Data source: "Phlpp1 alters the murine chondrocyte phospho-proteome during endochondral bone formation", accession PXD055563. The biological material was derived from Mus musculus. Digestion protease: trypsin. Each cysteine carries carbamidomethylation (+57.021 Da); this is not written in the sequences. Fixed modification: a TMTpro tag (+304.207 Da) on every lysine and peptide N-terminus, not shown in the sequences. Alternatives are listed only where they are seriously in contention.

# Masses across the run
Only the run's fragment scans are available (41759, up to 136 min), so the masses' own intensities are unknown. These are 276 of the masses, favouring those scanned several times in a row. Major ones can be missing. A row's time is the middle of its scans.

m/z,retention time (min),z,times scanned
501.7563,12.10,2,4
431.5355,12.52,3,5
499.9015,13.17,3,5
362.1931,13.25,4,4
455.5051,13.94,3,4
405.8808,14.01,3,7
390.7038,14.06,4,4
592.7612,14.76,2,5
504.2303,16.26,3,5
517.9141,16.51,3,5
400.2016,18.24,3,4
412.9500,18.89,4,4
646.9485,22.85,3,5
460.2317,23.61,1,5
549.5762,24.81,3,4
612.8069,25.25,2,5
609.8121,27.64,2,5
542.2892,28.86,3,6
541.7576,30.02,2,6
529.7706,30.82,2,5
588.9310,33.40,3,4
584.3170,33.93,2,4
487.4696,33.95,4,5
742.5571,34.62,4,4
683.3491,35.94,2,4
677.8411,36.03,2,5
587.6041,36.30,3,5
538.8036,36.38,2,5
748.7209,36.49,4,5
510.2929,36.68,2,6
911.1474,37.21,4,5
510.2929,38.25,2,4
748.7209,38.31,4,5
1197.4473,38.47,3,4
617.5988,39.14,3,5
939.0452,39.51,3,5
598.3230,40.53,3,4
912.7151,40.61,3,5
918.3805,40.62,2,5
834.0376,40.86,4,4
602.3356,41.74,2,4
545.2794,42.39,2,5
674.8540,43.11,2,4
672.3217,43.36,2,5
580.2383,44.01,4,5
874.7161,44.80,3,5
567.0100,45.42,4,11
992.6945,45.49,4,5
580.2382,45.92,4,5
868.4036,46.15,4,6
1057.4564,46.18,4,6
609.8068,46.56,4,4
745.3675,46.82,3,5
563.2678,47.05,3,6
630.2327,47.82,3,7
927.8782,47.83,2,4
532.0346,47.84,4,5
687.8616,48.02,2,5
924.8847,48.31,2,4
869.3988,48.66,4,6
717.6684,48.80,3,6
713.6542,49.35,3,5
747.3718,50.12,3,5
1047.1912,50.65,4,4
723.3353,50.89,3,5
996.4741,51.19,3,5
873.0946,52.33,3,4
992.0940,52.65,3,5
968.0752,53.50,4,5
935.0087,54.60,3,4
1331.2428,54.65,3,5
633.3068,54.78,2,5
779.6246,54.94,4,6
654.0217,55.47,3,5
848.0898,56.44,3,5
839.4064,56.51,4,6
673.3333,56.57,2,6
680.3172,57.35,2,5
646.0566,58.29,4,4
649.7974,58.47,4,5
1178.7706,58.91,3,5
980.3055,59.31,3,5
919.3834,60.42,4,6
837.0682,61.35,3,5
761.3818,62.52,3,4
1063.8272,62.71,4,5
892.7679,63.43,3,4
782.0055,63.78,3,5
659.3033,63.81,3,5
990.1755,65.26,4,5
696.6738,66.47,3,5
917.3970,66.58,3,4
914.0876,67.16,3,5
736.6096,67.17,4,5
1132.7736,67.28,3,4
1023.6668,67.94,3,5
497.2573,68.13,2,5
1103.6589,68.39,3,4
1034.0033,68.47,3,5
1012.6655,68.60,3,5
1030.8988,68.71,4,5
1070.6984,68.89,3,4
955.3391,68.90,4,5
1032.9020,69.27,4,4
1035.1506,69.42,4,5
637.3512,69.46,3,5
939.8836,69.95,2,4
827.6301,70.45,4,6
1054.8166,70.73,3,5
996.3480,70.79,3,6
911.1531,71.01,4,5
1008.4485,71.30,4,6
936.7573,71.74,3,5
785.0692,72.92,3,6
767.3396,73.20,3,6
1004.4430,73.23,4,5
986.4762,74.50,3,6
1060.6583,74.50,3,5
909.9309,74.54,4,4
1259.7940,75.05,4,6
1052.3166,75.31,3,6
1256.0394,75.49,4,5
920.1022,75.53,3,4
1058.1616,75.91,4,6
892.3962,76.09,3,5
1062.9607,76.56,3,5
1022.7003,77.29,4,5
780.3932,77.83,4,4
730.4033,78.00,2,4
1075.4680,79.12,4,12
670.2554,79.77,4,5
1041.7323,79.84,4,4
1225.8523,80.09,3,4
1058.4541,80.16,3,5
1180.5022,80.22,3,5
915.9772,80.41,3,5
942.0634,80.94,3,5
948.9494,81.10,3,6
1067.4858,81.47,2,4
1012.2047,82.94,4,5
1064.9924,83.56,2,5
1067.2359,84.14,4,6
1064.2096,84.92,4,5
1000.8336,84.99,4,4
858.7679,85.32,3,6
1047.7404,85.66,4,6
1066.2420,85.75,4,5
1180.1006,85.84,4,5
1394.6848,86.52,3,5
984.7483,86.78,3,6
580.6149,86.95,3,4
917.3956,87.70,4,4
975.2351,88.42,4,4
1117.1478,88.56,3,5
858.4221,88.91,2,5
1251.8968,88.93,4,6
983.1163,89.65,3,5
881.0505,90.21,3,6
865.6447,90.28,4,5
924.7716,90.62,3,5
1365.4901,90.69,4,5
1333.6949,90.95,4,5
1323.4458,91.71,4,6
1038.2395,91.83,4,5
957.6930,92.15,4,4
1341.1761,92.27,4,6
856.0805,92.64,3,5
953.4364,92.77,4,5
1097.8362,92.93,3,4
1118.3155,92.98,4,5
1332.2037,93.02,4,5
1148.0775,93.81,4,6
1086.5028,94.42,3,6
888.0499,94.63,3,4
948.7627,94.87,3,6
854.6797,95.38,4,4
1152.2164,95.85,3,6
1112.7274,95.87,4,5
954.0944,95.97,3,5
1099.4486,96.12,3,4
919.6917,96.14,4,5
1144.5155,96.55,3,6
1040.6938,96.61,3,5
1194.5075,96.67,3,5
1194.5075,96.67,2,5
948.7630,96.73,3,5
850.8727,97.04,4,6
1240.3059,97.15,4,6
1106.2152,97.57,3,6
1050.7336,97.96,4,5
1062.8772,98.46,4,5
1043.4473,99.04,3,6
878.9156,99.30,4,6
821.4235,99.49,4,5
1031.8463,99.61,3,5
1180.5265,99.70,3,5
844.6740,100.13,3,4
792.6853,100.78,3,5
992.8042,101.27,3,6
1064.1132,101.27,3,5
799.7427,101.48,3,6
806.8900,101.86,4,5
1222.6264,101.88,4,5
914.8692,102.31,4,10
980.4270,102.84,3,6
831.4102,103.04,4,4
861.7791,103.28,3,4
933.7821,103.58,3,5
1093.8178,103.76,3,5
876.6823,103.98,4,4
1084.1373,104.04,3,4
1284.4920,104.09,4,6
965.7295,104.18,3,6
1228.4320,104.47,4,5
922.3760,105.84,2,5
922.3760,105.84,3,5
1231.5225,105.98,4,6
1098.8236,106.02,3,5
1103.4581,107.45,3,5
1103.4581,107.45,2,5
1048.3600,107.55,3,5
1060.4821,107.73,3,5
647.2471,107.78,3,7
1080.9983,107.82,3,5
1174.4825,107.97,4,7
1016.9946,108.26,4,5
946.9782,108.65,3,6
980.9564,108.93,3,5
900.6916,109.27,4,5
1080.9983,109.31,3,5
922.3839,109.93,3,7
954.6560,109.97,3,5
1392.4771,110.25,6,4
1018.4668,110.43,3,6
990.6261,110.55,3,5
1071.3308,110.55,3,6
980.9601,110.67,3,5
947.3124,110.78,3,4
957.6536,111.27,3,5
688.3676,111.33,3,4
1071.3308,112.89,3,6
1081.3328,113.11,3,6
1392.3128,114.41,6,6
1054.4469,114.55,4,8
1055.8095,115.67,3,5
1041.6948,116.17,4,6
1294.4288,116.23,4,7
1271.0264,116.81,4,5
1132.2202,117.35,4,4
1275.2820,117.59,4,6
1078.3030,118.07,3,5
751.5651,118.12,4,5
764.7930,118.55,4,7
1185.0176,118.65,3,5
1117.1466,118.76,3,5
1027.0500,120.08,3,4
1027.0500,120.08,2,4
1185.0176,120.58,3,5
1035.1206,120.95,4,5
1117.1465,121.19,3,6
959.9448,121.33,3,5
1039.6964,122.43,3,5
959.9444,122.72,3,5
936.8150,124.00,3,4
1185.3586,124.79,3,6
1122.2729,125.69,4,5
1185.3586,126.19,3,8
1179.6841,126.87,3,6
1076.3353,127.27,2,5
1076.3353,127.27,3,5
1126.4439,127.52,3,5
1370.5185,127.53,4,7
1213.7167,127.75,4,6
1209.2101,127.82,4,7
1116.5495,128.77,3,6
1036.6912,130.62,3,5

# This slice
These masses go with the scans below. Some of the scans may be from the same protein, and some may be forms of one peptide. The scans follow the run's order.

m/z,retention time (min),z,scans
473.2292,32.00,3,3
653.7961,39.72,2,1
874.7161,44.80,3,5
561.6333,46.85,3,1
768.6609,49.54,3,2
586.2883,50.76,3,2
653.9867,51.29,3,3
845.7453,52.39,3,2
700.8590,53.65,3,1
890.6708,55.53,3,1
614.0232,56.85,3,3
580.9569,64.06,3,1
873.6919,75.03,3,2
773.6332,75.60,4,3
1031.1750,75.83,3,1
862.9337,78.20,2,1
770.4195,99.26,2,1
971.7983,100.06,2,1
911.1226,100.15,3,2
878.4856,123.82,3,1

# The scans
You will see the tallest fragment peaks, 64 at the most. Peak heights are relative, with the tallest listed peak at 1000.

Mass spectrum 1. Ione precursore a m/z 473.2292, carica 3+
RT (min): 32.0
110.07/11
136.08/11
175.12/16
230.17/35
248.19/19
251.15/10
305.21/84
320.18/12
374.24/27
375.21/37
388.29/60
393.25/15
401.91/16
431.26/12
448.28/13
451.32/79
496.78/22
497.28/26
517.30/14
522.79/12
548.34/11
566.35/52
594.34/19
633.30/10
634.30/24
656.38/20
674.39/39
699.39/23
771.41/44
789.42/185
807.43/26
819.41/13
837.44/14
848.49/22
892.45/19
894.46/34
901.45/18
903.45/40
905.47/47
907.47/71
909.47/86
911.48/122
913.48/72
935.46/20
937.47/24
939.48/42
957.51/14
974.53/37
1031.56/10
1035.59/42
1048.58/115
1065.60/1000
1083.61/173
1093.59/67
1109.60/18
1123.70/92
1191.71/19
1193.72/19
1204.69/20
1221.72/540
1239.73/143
Matched peaks: nothing assigned
Best hit: unassigned

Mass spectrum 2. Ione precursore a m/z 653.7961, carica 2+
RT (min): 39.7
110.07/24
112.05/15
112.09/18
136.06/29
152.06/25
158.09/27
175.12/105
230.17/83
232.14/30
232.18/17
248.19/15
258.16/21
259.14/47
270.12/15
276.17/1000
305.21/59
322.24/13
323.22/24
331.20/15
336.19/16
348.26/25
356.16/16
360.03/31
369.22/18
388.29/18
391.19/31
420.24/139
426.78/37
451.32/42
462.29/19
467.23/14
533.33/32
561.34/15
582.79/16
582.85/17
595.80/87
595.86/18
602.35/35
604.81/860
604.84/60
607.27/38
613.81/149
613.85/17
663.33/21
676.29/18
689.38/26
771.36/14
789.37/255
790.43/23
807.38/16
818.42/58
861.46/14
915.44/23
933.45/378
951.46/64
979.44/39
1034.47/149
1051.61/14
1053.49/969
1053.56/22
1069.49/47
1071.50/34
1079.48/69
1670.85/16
Matched peaks:
175.12 → y1
276.17 → y2
391.19 → y3
607.27 → y5
420.24 → b1
533.33 → b2
158.09 → y1-17
258.16 → y2-18
259.14 → y2-17
676.29 → y6-98
789.37 → y7-98
602.35 → b3-98
689.38 → b4-98
818.42 → b5-98
933.45 → b6-98
604.81 → precursor-98^2
112.09 → imm R-17
305.21 → intact tag
Best hit: DLS[Phospho]SEDTR
Chance of being right: 95%
From: Cyclic AMP-dependent transcription factor ATF-1 (Atf1, P81269)

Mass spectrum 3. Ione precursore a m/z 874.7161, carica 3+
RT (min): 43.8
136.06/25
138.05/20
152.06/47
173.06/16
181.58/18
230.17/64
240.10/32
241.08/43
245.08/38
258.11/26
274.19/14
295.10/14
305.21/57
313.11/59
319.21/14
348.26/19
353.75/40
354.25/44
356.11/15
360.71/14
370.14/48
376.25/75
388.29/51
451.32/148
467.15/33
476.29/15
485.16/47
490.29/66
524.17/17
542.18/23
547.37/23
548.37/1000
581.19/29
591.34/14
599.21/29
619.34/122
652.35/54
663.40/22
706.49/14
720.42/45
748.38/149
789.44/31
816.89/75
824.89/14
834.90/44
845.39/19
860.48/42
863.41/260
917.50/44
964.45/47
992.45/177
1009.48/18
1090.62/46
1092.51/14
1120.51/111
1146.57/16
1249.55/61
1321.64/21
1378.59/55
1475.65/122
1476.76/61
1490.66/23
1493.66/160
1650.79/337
Matched peaks:
451.32 → y1
548.37 → y2
663.40 → y3
720.42 → y4
360.71 → y4^2
376.25 → b1
490.29 → b2
619.34 → b3
748.38 → b4
863.41 → b5
992.45 → b6
1120.51 → b7
1249.55 → b8
1378.59 → b9
789.44 → y5-98
860.48 → y6-98
917.50 → y7-98
1146.57 → y10-98
845.39 → b5-18
348.26 → a1
591.34 → a3
964.45 → a6
1092.51 → a7
173.06 → int. GD
240.10 → int. EQ-18
245.08 → int. ED
258.11 → int. EQ
305.21 → intact tag
Best hit: ANEEDEQEEGGDGAS[Phospho]GDPK
Chance of being right: 99%
From: 28 kDa heat- and acid-stable phosphoprotein (Pdap1, Q3UHX2)

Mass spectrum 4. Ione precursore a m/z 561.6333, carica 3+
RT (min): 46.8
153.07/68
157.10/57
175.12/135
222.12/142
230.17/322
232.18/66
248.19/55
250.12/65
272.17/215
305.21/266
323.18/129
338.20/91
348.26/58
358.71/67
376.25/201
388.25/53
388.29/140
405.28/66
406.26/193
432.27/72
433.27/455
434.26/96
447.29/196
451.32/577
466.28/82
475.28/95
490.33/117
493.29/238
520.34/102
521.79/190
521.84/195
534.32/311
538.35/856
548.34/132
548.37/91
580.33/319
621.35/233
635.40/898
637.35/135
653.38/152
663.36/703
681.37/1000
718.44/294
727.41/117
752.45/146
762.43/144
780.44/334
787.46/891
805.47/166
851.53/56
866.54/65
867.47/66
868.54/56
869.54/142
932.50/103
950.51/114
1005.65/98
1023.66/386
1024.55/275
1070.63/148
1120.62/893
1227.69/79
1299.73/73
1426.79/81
Matched peaks:
451.32 → y1
538.35 → y2
635.40 → y3
406.26 → b1
493.29 → b2
580.33 → b3
681.37 → b4
780.44 → b5
867.47 → b6
520.34 → y2-18
718.44 → y4-98
805.47 → y5-98
475.28 → b2-18
663.36 → b4-18
762.43 → b5-18
950.51 → b7-98
653.38 → a4
752.45 → a5
305.21 → intact tag
Best hit: TSSTVST[Phospho]PSK
Chance of being right: 98%
From: RNA-binding protein 27 (Rbm27, Q5SFM8)

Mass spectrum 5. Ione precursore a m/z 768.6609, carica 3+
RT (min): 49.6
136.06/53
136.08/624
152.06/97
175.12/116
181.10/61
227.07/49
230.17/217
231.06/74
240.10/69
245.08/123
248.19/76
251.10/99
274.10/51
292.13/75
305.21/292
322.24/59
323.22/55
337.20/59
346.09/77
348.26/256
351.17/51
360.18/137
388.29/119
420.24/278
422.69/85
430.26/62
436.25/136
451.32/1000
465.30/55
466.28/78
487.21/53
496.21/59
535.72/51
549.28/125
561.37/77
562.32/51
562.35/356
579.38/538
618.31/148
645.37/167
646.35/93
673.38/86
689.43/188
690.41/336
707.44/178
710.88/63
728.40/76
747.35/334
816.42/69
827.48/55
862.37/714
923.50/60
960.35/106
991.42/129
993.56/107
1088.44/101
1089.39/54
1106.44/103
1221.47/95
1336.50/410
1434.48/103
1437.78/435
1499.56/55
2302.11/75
Matched peaks:
451.32 → y1
579.38 → y2
707.44 → y3
420.24 → b1
549.28 → b2
960.35 → b5
1089.39 → b6
1434.48 → b9
561.37 → y2-18
562.35 → y2-17
689.43 → y3-18
690.41 → y3-17
618.31 → b3-98
747.35 → b4-98
862.37 → b5-98
991.42 → b6-98
1106.44 → b7-98
1221.47 → b8-98
1336.50 → b9-98
1499.56 → b10-98
227.07 → int. ED-18
231.06 → int. DD
245.08 → int. ED
292.13 → int. YQ
346.09 → int. DDD
136.08 → imm Y
305.21 → intact tag
Best hit: DES[Phospho]EDEDDDYQQK
Chance of being right: 99%
From: 28 kDa heat- and acid-stable phosphoprotein (Pdap1, Q3UHX2)

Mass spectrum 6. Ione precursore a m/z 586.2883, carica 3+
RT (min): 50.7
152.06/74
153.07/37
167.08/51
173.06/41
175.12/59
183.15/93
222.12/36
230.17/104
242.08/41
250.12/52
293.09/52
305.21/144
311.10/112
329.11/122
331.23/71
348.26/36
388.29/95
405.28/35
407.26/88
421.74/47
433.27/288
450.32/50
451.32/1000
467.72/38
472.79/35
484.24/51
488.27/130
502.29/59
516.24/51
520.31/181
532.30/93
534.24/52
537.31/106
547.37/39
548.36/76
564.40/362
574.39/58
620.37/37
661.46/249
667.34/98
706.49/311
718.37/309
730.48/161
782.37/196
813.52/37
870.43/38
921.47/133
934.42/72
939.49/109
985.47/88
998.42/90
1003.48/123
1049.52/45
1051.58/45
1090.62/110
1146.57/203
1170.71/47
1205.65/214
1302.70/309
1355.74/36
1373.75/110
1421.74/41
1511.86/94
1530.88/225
Matched peaks:
451.32 → y1
564.40 → y2
661.46 → y3
331.23 → y3^2
433.27 → b1
520.31 → b2
667.34 → b3
782.37 → b4
730.48 → y4-98
502.29 → b2-18
718.37 → b4-64
998.42 → b6-98
405.28 → a1
305.21 → intact tag
Best hit: QSM[Oxidation]DM[Oxidation]S[Phospho]PIK
Chance of being right: 99%
From: ATP-dependent RNA helicase DHX8 (Dhx8, A2A4P0)

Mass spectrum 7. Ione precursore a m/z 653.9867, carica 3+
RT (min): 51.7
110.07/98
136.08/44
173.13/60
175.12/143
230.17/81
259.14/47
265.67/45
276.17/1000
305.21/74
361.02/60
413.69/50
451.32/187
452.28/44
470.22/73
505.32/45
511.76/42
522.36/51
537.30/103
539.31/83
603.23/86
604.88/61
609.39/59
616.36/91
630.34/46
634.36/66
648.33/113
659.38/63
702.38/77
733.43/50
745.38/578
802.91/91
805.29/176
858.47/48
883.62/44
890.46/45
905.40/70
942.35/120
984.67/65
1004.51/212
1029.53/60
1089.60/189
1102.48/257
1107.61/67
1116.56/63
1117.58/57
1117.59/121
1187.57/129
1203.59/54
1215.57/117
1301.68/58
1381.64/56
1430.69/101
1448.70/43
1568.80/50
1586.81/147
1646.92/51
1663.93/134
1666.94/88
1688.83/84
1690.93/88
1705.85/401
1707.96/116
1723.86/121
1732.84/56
Matched peaks:
175.12 → y1
276.17 → y2
648.33 → y6
745.38 → y7
858.47 → y8
1029.53 → y10
1116.56 → y11
1203.59 → y12
1102.48 → b7
1215.57 → b8
259.14 → y2-17
265.67 → b2-98^2
659.38 → b3-98
413.69 → b4-18^2
890.46 → b6-98
1004.51 → b7-98
1117.59 → b8-98
1301.68 → b10-98
1381.64 → b10-18
1586.81 → b13-98
1187.57 → a8
470.22 → int. PSVAD
305.21 → intact tag
Best hit: RS[Phospho]ESSGNLPSVADTR
Chance of being right: 95%
From: A-kinase anchor protein 1, mitochondrial (Akap1, O08715)

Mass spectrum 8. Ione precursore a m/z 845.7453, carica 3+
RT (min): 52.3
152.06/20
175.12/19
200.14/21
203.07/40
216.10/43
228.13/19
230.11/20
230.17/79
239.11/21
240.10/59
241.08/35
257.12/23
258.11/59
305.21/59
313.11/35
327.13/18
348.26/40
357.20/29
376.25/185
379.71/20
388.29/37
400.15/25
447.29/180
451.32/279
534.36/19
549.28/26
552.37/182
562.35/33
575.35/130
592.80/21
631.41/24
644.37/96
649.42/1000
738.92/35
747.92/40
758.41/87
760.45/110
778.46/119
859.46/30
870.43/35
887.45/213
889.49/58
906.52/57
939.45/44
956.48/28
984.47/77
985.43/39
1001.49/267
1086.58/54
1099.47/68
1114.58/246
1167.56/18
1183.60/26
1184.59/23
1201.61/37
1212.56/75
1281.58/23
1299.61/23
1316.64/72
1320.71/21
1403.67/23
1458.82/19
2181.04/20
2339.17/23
Matched peaks:
451.32 → y1
552.37 → y2
649.42 → y3
778.46 → y4
906.52 → y5
376.25 → b1
447.29 → b2
575.35 → b3
985.43 → b6
1099.47 → b7
1212.56 → b8
534.36 → y2-18
631.41 → y3-18
760.45 → y4-18
889.49 → y5-17
644.37 → b4-98
758.41 → b5-98
887.45 → b6-98
1001.49 → b7-98
1114.58 → b8-98
1201.61 → b9-98
1281.58 → b9-18
1316.64 → b10-98
1403.67 → b11-98
348.26 → a1
200.14 → int. NL-28
203.07 → int. SD
216.10 → int. SQ
228.13 → int. NL
230.11 → int. QE-28
240.10 → int. QE-18
257.12 → int. QQ
258.11 → int. QE
305.21 → intact tag
Best hit: AAQS[Phospho]NENLSDSQQEPTK
Chance of being right: 99%
From: YLP motif-containing protein 1 (Ylpm1, D3YWX2)

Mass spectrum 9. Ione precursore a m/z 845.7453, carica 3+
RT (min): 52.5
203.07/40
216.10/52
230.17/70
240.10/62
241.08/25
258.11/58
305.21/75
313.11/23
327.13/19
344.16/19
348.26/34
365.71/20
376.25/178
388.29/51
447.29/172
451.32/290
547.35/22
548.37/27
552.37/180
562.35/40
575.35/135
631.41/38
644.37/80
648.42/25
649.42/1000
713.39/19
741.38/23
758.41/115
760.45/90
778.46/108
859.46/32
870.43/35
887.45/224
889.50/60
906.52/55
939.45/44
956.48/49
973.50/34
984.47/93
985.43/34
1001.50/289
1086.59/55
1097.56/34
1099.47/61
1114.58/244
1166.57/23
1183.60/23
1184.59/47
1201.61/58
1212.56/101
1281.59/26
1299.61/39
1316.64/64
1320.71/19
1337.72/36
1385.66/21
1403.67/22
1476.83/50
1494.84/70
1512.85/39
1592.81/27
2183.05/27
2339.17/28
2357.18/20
Same precursor as scan 8 and at about the same time. The peaks in common include scan 8's b6, b7, b8, y1, y2, y3, y4 and y5.
Matched peaks:
451.32 → y1
552.37 → y2
649.42 → y3
778.46 → y4
906.52 → y5
376.25 → b1
447.29 → b2
575.35 → b3
985.43 → b6
1099.47 → b7
1212.56 → b8
631.41 → y3-18
760.45 → y4-18
889.50 → y5-17
644.37 → b4-98
758.41 → b5-98
887.45 → b6-98
1001.50 → b7-98
1114.58 → b8-98
1201.61 → b9-98
1281.59 → b9-18
1316.64 → b10-98
1403.67 → b11-98
348.26 → a1
547.35 → a3
203.07 → int. SD
216.10 → int. SQ
240.10 → int. QE-18
258.11 → int. QE
344.16 → int. SQQ
305.21 → intact tag
Best hit: AAQS[Phospho]NENLSDSQQEPTK
Chance of being right: 99%
From: YLP motif-containing protein 1 (Ylpm1, D3YWX2)

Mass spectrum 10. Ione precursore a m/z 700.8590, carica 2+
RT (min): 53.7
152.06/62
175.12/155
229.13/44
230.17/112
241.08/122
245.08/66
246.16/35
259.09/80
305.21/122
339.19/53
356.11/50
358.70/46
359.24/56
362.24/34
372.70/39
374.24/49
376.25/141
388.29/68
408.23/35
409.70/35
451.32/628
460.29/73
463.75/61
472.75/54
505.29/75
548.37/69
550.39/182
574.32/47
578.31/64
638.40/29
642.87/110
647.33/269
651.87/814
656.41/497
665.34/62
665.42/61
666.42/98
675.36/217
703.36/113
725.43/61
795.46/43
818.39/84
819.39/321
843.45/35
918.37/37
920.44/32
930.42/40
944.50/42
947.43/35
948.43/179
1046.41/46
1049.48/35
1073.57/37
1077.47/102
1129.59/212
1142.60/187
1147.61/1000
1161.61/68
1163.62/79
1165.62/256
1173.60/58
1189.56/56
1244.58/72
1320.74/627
Matched peaks:
175.12 → y1
246.16 → y2
359.24 → y3
460.29 → y4
656.41 → y6
362.24 → b1
578.31 → b3
229.13 → y2-17
638.40 → y6-18
725.43 → y7-98
647.33 → b4-98
843.45 → b6-98
944.50 → b7-98
651.87 → precursor-98^2
305.21 → intact tag
Best hit: GSES[Phospho]PVTIAR
Chance of being right: 99%
From: Phosphatidylinositol 3,4,5-trisphosphate 3-phosphatase and dual-specificity protein phosphatase PTEN (Pten, A0A024QYR9)

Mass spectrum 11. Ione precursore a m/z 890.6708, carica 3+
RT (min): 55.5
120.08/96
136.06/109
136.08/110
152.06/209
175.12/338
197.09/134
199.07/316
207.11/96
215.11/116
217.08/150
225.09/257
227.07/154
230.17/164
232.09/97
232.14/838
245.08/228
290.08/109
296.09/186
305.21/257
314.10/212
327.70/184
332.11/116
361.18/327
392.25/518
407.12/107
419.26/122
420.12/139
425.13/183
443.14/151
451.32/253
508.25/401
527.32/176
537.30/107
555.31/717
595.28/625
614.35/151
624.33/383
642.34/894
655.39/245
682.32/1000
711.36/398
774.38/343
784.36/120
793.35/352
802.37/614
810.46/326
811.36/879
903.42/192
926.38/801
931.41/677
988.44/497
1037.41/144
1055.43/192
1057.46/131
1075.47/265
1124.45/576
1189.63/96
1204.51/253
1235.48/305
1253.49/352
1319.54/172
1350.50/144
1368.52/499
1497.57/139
Matched peaks:
175.12 → y1
232.14 → y2
361.18 → y3
508.25 → y4
595.28 → y5
682.32 → y6
811.36 → y7
926.38 → y8
1055.43 → y9
392.25 → b1
555.31 → b2
642.34 → b3
802.37 → b4
931.41 → b5
988.44 → b6
1075.47 → b7
1204.51 → b8
1319.54 → b9
215.11 → y2-17
793.35 → y7-18
1037.41 → y9-18
1124.45 → y10-98
1253.49 → y11-98
1368.52 → y12-98
1497.57 → y13-98
537.30 → b2-18
624.33 → b3-18
784.36 → b4-18
1057.46 → b7-18
527.32 → a2
614.35 → a3
774.38 → a4
903.42 → a5
199.07 → int. SE-18
217.08 → int. SE
227.07 → int. ED-18
245.08 → int. ED
290.08 → int. CE
314.10 → int. SED-18
332.11 → int. SED
120.08 → imm F
136.08 → imm Y
305.21 → intact tag
Best hit: SYSCEGSEDES[Phospho]EDESSFEGR
Chance of being right: 99%
From: Alpha-ketoglutarate-dependent dioxygenase FTO (Fto, Q8BGW1)

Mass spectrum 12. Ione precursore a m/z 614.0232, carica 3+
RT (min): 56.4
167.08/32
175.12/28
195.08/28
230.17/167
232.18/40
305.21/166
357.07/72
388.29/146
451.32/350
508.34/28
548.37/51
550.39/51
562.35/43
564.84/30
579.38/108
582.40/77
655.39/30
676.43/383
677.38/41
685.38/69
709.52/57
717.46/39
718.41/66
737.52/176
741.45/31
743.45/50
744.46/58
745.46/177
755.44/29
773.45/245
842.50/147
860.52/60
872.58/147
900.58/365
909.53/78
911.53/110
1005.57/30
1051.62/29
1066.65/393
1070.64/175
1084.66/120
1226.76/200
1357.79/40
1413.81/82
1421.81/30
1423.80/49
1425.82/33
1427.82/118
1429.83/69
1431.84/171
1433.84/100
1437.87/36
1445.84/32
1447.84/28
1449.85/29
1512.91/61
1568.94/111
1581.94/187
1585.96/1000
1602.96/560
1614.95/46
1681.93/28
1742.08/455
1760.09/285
Matched peaks:
451.32 → y1
579.38 → y2
676.43 → y3
737.52 → b1
900.58 → b2
562.35 → y2-17
745.46 → y4-98
842.50 → y5-98
1005.57 → y6-98
1066.65 → b4-98
709.52 → a1
872.58 → a2
305.21 → intact tag
Best hit: KYPS[Phospho]PQK
Chance of being right: 99%
From: RNA-binding protein 27 (Rbm27, Q5SFM8)

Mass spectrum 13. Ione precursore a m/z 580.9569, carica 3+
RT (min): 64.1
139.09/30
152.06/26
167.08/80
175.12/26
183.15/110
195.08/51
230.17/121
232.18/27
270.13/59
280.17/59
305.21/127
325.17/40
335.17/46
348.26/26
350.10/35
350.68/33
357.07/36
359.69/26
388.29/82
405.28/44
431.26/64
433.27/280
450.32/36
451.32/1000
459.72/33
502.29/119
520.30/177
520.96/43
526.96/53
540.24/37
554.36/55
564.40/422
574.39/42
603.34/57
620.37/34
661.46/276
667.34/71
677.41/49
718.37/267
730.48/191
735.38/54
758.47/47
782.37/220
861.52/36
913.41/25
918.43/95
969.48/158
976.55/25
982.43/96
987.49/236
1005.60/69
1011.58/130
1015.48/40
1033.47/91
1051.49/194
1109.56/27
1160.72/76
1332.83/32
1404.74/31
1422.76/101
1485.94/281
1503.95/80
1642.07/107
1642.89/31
Against scan 6, this peptide measures about 15.99 Da lighter. The peaks in common include that scan's b1, b2, b3, b4, y1, y2 and y3.
Matched peaks:
451.32 → y1
564.40 → y2
661.46 → y3
433.27 → b1
520.30 → b2
667.34 → b3
782.37 → b4
913.41 → b5
730.48 → y4-98
861.52 → y5-98
431.26 → y5-98^2
976.55 → y6-98
502.29 → b2-18
603.34 → b3-64
718.37 → b4-64
982.43 → b6-98
405.28 → a1
350.10 → int. SM[Oxidation]D
305.21 → intact tag
Best hit: QSM[Oxidation]DMS[Phospho]PIK
Chance of being right: 99%
From: ATP-dependent RNA helicase DHX8 (Dhx8, A2A4P0)

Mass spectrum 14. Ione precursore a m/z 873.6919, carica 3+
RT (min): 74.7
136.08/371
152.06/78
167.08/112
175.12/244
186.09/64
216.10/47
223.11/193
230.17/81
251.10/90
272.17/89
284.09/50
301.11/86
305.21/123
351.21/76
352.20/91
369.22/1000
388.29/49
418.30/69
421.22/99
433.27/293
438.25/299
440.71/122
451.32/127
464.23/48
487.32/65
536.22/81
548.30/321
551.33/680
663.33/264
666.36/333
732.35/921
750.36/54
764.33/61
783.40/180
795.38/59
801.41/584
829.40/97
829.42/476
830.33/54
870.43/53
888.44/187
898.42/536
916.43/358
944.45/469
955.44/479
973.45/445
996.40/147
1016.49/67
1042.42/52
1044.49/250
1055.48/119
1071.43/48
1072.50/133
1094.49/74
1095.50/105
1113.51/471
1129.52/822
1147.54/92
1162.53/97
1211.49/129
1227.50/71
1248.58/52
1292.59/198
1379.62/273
Matched peaks:
175.12 → y1
272.17 → y2
369.22 → y3
536.22 → y4
764.33 → y6
1042.42 → y8
1227.50 → y10
433.27 → b1
548.30 → b2
663.33 → b3
830.33 → b4
1071.43 → b7
351.21 → y3-18
352.20 → y3-17
438.25 → y4-98
551.33 → y5-98
666.36 → y6-98
829.42 → y7-98
944.45 → y8-98
1072.50 → y9-98
1129.52 → y10-98
1292.59 → y11-98
1379.62 → y12-98
732.35 → b4-98
829.40 → b5-98
916.43 → b6-98
996.40 → b6-18
973.45 → b7-98
1044.49 → b8-98
1211.49 → b9-18
186.09 → int. GQ
216.10 → int. SGA
223.11 → int. SY-28
251.10 → int. SY
301.11 → int. GQD
136.08 → imm Y
305.21 → intact tag
Best hit: QDDS[Phospho]PSGASYGQDYDLS[Phospho]PPR
Chance of being right: 98%
From: Cyclin-dependent kinase 12 (Cdk12, Q14AX6)

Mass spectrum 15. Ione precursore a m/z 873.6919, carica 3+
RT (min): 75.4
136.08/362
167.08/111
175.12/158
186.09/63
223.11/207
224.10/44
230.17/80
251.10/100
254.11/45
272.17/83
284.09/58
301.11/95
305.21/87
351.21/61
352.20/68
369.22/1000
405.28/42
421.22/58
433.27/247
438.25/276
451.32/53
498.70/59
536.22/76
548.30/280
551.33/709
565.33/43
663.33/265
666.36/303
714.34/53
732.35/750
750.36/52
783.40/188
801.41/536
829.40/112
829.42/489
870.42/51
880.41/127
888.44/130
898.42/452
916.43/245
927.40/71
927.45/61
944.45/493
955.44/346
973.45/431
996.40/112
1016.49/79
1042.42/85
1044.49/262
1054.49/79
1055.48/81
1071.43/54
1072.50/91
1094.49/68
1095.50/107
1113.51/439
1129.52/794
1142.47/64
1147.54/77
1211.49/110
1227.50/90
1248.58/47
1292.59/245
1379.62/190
Same precursor as scan 14. Shared peaks include that scan's b3, b7, y1, y2, y3, y4, y8 and y10.
Matched peaks:
175.12 → y1
272.17 → y2
369.22 → y3
536.22 → y4
927.40 → y7
1042.42 → y8
1227.50 → y10
433.27 → b1
548.30 → b2
663.33 → b3
1071.43 → b7
1142.47 → b8
351.21 → y3-18
352.20 → y3-17
438.25 → y4-98
551.33 → y5-98
666.36 → y6-98
829.42 → y7-98
944.45 → y8-98
1072.50 → y9-98
1129.52 → y10-98
1292.59 → y11-98
1379.62 → y12-98
732.35 → b4-98
829.40 → b5-98
916.43 → b6-98
996.40 → b6-18
973.45 → b7-98
1044.49 → b8-98
1211.49 → b9-18
405.28 → a1
186.09 → int. GQ
223.11 → int. SY-28
251.10 → int. SY
301.11 → int. GQD
136.08 → imm Y
305.21 → intact tag
Best hit: QDDS[Phospho]PSGASYGQDYDLS[Phospho]PPR
Chance of being right: 85%
Alternative assignments: QDDSPS[Phospho]GASYGQDYDLS[Phospho]PPR - 10%
The fragments leave the site open.
From: Cyclin-dependent kinase 12 (Cdk12, Q14AX6)

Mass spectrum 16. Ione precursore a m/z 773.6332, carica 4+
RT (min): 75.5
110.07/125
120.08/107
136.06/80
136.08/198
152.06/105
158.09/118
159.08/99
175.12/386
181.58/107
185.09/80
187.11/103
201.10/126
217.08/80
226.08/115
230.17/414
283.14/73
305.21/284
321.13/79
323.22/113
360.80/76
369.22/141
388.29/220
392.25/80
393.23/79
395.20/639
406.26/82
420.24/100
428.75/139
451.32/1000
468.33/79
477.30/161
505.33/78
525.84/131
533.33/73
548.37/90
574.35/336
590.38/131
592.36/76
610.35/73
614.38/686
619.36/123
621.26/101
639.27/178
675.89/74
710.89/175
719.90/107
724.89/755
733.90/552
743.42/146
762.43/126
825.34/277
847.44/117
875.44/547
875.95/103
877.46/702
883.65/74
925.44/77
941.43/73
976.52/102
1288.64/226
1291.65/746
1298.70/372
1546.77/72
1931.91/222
Matched peaks:
451.32 → y1
614.38 → y2
743.42 → y3
406.26 → b1
477.30 → b2
590.38 → b3
762.43 → b5
877.46 → b6
976.52 → b7
1298.70 → b10-98
875.95 → b14-98^2
1931.91 → b15-18
136.08 → imm Y
305.21 → intact tag
Best hit: TALGDDVPRS[Phospho]PPEETVGENEYK
Chance of being right: 98%
From: Structure-specific endonuclease subunit SLX4 (Slx4, Q6P1D7)

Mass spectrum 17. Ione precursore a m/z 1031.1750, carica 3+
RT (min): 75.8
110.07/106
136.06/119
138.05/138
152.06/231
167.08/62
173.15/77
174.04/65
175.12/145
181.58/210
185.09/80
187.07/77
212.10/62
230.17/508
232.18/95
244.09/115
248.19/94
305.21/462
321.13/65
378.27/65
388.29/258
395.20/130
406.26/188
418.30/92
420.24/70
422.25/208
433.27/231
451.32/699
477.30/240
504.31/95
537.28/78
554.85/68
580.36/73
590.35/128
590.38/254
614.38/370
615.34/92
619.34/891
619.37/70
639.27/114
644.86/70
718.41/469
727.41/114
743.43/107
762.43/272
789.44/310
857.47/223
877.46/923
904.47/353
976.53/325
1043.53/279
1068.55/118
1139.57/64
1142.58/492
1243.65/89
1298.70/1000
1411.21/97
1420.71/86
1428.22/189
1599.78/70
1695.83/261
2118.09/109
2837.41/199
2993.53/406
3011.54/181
The same neutral mass as scan 16, in a different charge state and at about the same time. Shared peaks include that scan's b2, b3, b5, b6, b7, y1, y2 and y3.
Matched peaks:
451.32 → y1
614.38 → y2
743.43 → y3
857.47 → y4
1043.53 → y6
1243.65 → y8
1695.83 → y12
406.26 → b1
477.30 → b2
590.38 → b3
762.43 → b5
877.46 → b6
976.53 → b7
615.34 → b9^2
1298.70 → b10-98
378.27 → a1
187.07 → int. GE
244.09 → int. EN
305.21 → intact tag
Best hit: TALGDDVPRS[Phospho]PPEETVGENEYK
Chance of being right: 99%
From: Structure-specific endonuclease subunit SLX4 (Slx4, Q6P1D7)

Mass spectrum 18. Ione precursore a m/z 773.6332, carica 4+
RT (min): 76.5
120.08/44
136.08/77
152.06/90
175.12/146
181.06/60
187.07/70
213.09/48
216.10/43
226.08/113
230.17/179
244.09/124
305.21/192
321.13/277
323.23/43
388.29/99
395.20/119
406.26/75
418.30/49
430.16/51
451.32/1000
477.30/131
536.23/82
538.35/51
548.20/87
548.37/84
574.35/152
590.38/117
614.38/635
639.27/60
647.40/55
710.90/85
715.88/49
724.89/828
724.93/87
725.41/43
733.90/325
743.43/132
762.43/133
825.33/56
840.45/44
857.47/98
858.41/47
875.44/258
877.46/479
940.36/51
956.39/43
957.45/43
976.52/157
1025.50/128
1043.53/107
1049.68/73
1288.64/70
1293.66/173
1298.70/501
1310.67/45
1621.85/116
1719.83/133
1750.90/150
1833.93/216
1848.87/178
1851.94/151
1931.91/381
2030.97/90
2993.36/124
The same precursor as scan 16. The peaks in common include that scan's b2, b3, b5, b6, b7, y1, y2 and y3.
Matched peaks:
451.32 → y1
614.38 → y2
743.43 → y3
857.47 → y4
1043.53 → y6
406.26 → b1
477.30 → b2
590.38 → b3
647.40 → b4
762.43 → b5
877.46 → b6
976.52 → b7
1719.83 → b13
1848.87 → b14
725.41 → y3-18
840.45 → y4-17
1298.70 → b10-98
1621.85 → b13-98
1750.90 → b14-98
1851.94 → b15-98
1931.91 → b15-18
2030.97 → b16-18
187.07 → int. GE
216.10 → int. EN-28
226.08 → int. EN-18
244.09 → int. EN
430.16 → int. GENE
136.08 → imm Y
305.21 → intact tag
Best hit: TALGDDVPRS[Phospho]PPEETVGENEYK
Chance of being right: 99%
From: Structure-specific endonuclease subunit SLX4 (Slx4, Q6P1D7)

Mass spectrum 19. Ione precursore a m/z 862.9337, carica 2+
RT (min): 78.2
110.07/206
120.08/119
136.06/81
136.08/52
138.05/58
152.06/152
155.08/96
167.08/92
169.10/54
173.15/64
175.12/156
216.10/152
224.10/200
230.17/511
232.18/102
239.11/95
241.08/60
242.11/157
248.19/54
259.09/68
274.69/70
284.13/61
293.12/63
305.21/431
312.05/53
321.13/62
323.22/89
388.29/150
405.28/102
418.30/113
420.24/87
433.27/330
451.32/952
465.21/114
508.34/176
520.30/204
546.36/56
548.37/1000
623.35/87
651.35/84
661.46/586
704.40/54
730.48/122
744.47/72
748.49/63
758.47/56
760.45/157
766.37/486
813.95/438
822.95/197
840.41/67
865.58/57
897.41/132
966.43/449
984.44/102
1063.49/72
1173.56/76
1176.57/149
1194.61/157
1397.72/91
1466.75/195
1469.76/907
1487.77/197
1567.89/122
Against scan 13, this peptide measures about 16.00 Da lighter. Shared peaks include that scan's b1, b2, y1 and y3. Shifted by that mass: scan 13's b3 to 651.35, b4 to 766.37, b5 to 897.41.
Matched peaks:
451.32 → y1
661.46 → y3
433.27 → b1
520.30 → b2
651.35 → b3
766.37 → b4
897.41 → b5
730.48 → y4-98
1194.61 → y8-98
966.43 → b6-98
1063.49 → b7-98
1176.57 → b8-98
405.28 → a1
623.35 → a3
813.95 → precursor-98^2
305.21 → intact tag
Best hit: QSMDMS[Phospho]PIK
Chance of being right: 99%
From: ATP-dependent RNA helicase DHX8 (Dhx8, A2A4P0)

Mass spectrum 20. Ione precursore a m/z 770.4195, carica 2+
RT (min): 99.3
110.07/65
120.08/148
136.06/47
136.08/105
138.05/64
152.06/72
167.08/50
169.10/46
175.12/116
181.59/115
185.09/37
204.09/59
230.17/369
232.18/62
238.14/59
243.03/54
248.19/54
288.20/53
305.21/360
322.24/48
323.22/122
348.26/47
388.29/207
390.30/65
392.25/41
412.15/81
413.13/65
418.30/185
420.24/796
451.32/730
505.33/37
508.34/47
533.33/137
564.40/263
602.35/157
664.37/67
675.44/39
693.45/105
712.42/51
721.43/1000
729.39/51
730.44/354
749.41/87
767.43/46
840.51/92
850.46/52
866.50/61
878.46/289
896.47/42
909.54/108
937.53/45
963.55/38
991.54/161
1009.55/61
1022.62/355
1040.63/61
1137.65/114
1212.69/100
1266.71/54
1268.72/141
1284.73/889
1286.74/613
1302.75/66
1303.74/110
Matched peaks:
451.32 → y1
693.45 → y3
840.51 → y4
420.24 → b1
533.33 → b2
675.44 → y3-18
909.54 → y5-98
1022.62 → y6-98
602.35 → b3-98
749.41 → b4-98
991.54 → b6-98
392.25 → a1
505.33 → a2
721.43 → precursor-98^2
120.08 → imm F
305.21 → intact tag
Best hit: DLS[Phospho]FLEK
Chance of being right: 35%
Alternative assignments: DS[Phospho]LFELK - 20%

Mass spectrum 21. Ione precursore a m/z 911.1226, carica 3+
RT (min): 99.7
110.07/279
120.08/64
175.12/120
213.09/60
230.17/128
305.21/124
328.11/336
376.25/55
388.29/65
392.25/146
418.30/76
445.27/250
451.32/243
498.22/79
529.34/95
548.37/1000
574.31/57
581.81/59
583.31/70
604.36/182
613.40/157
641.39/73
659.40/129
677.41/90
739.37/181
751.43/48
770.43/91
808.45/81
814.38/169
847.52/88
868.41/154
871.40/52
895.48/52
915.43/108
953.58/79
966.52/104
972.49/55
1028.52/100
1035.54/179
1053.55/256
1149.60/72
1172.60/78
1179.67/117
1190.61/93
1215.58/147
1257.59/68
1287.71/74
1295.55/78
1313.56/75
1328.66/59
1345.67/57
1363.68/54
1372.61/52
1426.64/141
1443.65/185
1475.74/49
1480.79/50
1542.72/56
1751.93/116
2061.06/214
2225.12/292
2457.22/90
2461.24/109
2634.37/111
Matched peaks:
451.32 → y1
548.37 → y2
677.41 → y3
847.52 → y5
1287.71 → y9
376.25 → b1
739.37 → b4
868.41 → b5
659.40 → y3-18
445.27 → b2-98
641.39 → b4-98
770.43 → b5-98
972.49 → b7-98
1313.56 → b10-18
1426.64 → b11-18
328.11 → int. PDD
498.22 → int. PDDLG
305.21 → intact tag
Best hit: AS[Phospho]PVESDSSSIPDDLGLEPK
Chance of being right: 99%
From: Zinc finger homeobox protein 4 (Zfhx4, H3BLK8)

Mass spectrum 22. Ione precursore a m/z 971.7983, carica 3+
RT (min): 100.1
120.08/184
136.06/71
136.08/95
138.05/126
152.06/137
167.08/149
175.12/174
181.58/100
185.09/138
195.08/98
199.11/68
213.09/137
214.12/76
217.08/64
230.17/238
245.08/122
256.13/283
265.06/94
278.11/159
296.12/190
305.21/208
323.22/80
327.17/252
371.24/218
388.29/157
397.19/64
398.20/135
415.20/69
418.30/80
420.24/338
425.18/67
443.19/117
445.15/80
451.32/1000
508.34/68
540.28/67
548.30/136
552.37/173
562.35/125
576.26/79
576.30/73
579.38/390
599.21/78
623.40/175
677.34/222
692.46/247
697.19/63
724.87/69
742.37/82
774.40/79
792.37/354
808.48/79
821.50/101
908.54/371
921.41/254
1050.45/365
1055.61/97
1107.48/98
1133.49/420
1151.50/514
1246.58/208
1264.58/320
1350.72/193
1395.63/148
Matched peaks:
451.32 → y1
579.38 → y2
692.46 → y3
821.50 → y4
908.54 → y5
1055.61 → y6
420.24 → b1
548.30 → b2
677.34 → b3
792.37 → b4
921.41 → b5
1050.45 → b6
1151.50 → b7
1264.58 → b8
1395.63 → b9
562.35 → y2-17
1133.49 → b7-18
1246.58 → b8-18
199.11 → int. PT
217.08 → int. SE
245.08 → int. ED
265.06 → int. PS[Phospho]
120.08 → imm F
305.21 → intact tag
Best hit: DQEDEETIMPS[Phospho]PTFSELQK picked at isotope +1
Chance of being right: 85%
Alternative assignments: DQEDEETIMPSPT[Phospho]FSELQK picked at isotope +1 - 10%
The fragments leave the site open.
From: Paternally-expressed gene 3 protein (Peg3, Q3URU2)

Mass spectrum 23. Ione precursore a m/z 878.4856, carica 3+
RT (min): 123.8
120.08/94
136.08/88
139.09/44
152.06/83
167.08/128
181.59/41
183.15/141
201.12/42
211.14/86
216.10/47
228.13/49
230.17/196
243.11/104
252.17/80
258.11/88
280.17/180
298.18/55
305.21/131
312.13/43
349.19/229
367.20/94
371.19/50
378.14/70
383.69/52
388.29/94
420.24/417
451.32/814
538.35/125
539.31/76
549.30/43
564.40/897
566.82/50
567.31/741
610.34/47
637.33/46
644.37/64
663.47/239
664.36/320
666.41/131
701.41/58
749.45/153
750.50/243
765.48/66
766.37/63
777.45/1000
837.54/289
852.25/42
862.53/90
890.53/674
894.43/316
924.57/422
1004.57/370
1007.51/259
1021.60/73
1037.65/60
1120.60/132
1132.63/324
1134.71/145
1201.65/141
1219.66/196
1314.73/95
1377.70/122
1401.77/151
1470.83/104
Matched peaks:
451.32 → y1
564.40 → y2
663.47 → y3
750.50 → y4
837.54 → y5
924.57 → y6
1037.65 → y7
1134.71 → y8
420.24 → b1
567.31 → b2
664.36 → b3
777.45 → b4
890.53 → b5
1004.57 → b6
1132.63 → b7
1219.66 → b8
549.30 → b2-18
1201.65 → b8-18
1314.73 → b9-18
1401.77 → b10-98
539.31 → a2
749.45 → a4
862.53 → a5
183.15 → int. PL-28
201.12 → int. SI
211.14 → int. PL
216.10 → int. QS
228.13 → int. LN
243.11 → int. NQ
280.17 → int. PLS-18
298.18 → int. PLS
378.14 → int. IS[Phospho]P
120.08 → imm F
305.21 → intact tag
Best hit: DFPLLNQSIS[Phospho]PLSSSVLK
Chance of being right: 99%
From: Zinc finger homeobox protein 4 (Zfhx4, H3BLK8)

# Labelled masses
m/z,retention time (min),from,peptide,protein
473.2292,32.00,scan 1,not assigned,-
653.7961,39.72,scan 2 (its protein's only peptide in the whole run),DLS[Phospho]SEDTR,Atf1 (rests on one peptide)
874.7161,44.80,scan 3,ANEEDEQEEGGDGAS[Phospho]GDPK,Pdap1
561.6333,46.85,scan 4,TSSTVST[Phospho]PSK,Rbm27
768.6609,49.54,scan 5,DES[Phospho]EDEDDDYQQK,Pdap1
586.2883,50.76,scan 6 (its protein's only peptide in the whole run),QSM[Oxidation]DM[Oxidation]S[Phospho]PIK,Dhx8 (rests on one peptide)
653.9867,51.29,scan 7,RS[Phospho]ESSGNLPSVADTR,Akap1
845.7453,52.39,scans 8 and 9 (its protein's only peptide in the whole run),AAQS[Phospho]NENLSDSQQEPTK,Ylpm1 (rests on one peptide)
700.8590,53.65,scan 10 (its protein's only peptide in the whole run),GSES[Phospho]PVTIAR,Pten (rests on one peptide)
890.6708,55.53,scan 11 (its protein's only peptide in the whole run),SYSCEGSEDES[Phospho]EDESSFEGR,Fto (rests on one peptide)
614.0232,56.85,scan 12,KYPS[Phospho]PQK,Rbm27
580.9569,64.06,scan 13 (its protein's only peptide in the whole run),QSM[Oxidation]DMS[Phospho]PIK,Dhx8 (rests on one peptide)
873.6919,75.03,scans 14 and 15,QDDS[Phospho]PSGASYGQDYDLS[Phospho]PPR,Cdk12
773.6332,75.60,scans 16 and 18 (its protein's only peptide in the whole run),TALGDDVPRS[Phospho]PPEETVGENEYK,Slx4 (rests on one peptide)
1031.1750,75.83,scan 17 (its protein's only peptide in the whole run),TALGDDVPRS[Phospho]PPEETVGENEYK,Slx4 (rests on one peptide)
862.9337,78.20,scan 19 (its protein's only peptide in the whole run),QSMDMS[Phospho]PIK,Dhx8 (rests on one peptide)
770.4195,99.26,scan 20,DLS[Phospho]FLEK (only a guess),-
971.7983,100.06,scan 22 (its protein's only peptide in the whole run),DQEDEETIMPS[Phospho]PTFSELQK picked at isotope +1 (site uncertain),Peg3 (rests on one peptide)
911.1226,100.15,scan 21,AS[Phospho]PVESDSSSIPDDLGLEPK,Zfhx4
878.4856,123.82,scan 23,DFPLLNQSIS[Phospho]PLSSSVLK,Zfhx4

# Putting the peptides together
- Scans 3 and 5: 2 peptides of 28 kDa heat- and acid-stable phosphoprotein (Pdap1, Q3UHX2). These scans cover residues 34-52 and 61-73 of its 181 residues.
- Scans 4 and 12: 2 peptides of RNA-binding protein 27 (Rbm27, Q5SFM8). These scans cover residues 117-123 and 883-892 of its 1060 residues.
- Scans 21 and 23: 2 peptides of Zinc finger homeobox protein 4 (Zfhx4, H3BLK8). These scans cover residues 498-515 and 1495-1514 of its 3606 residues.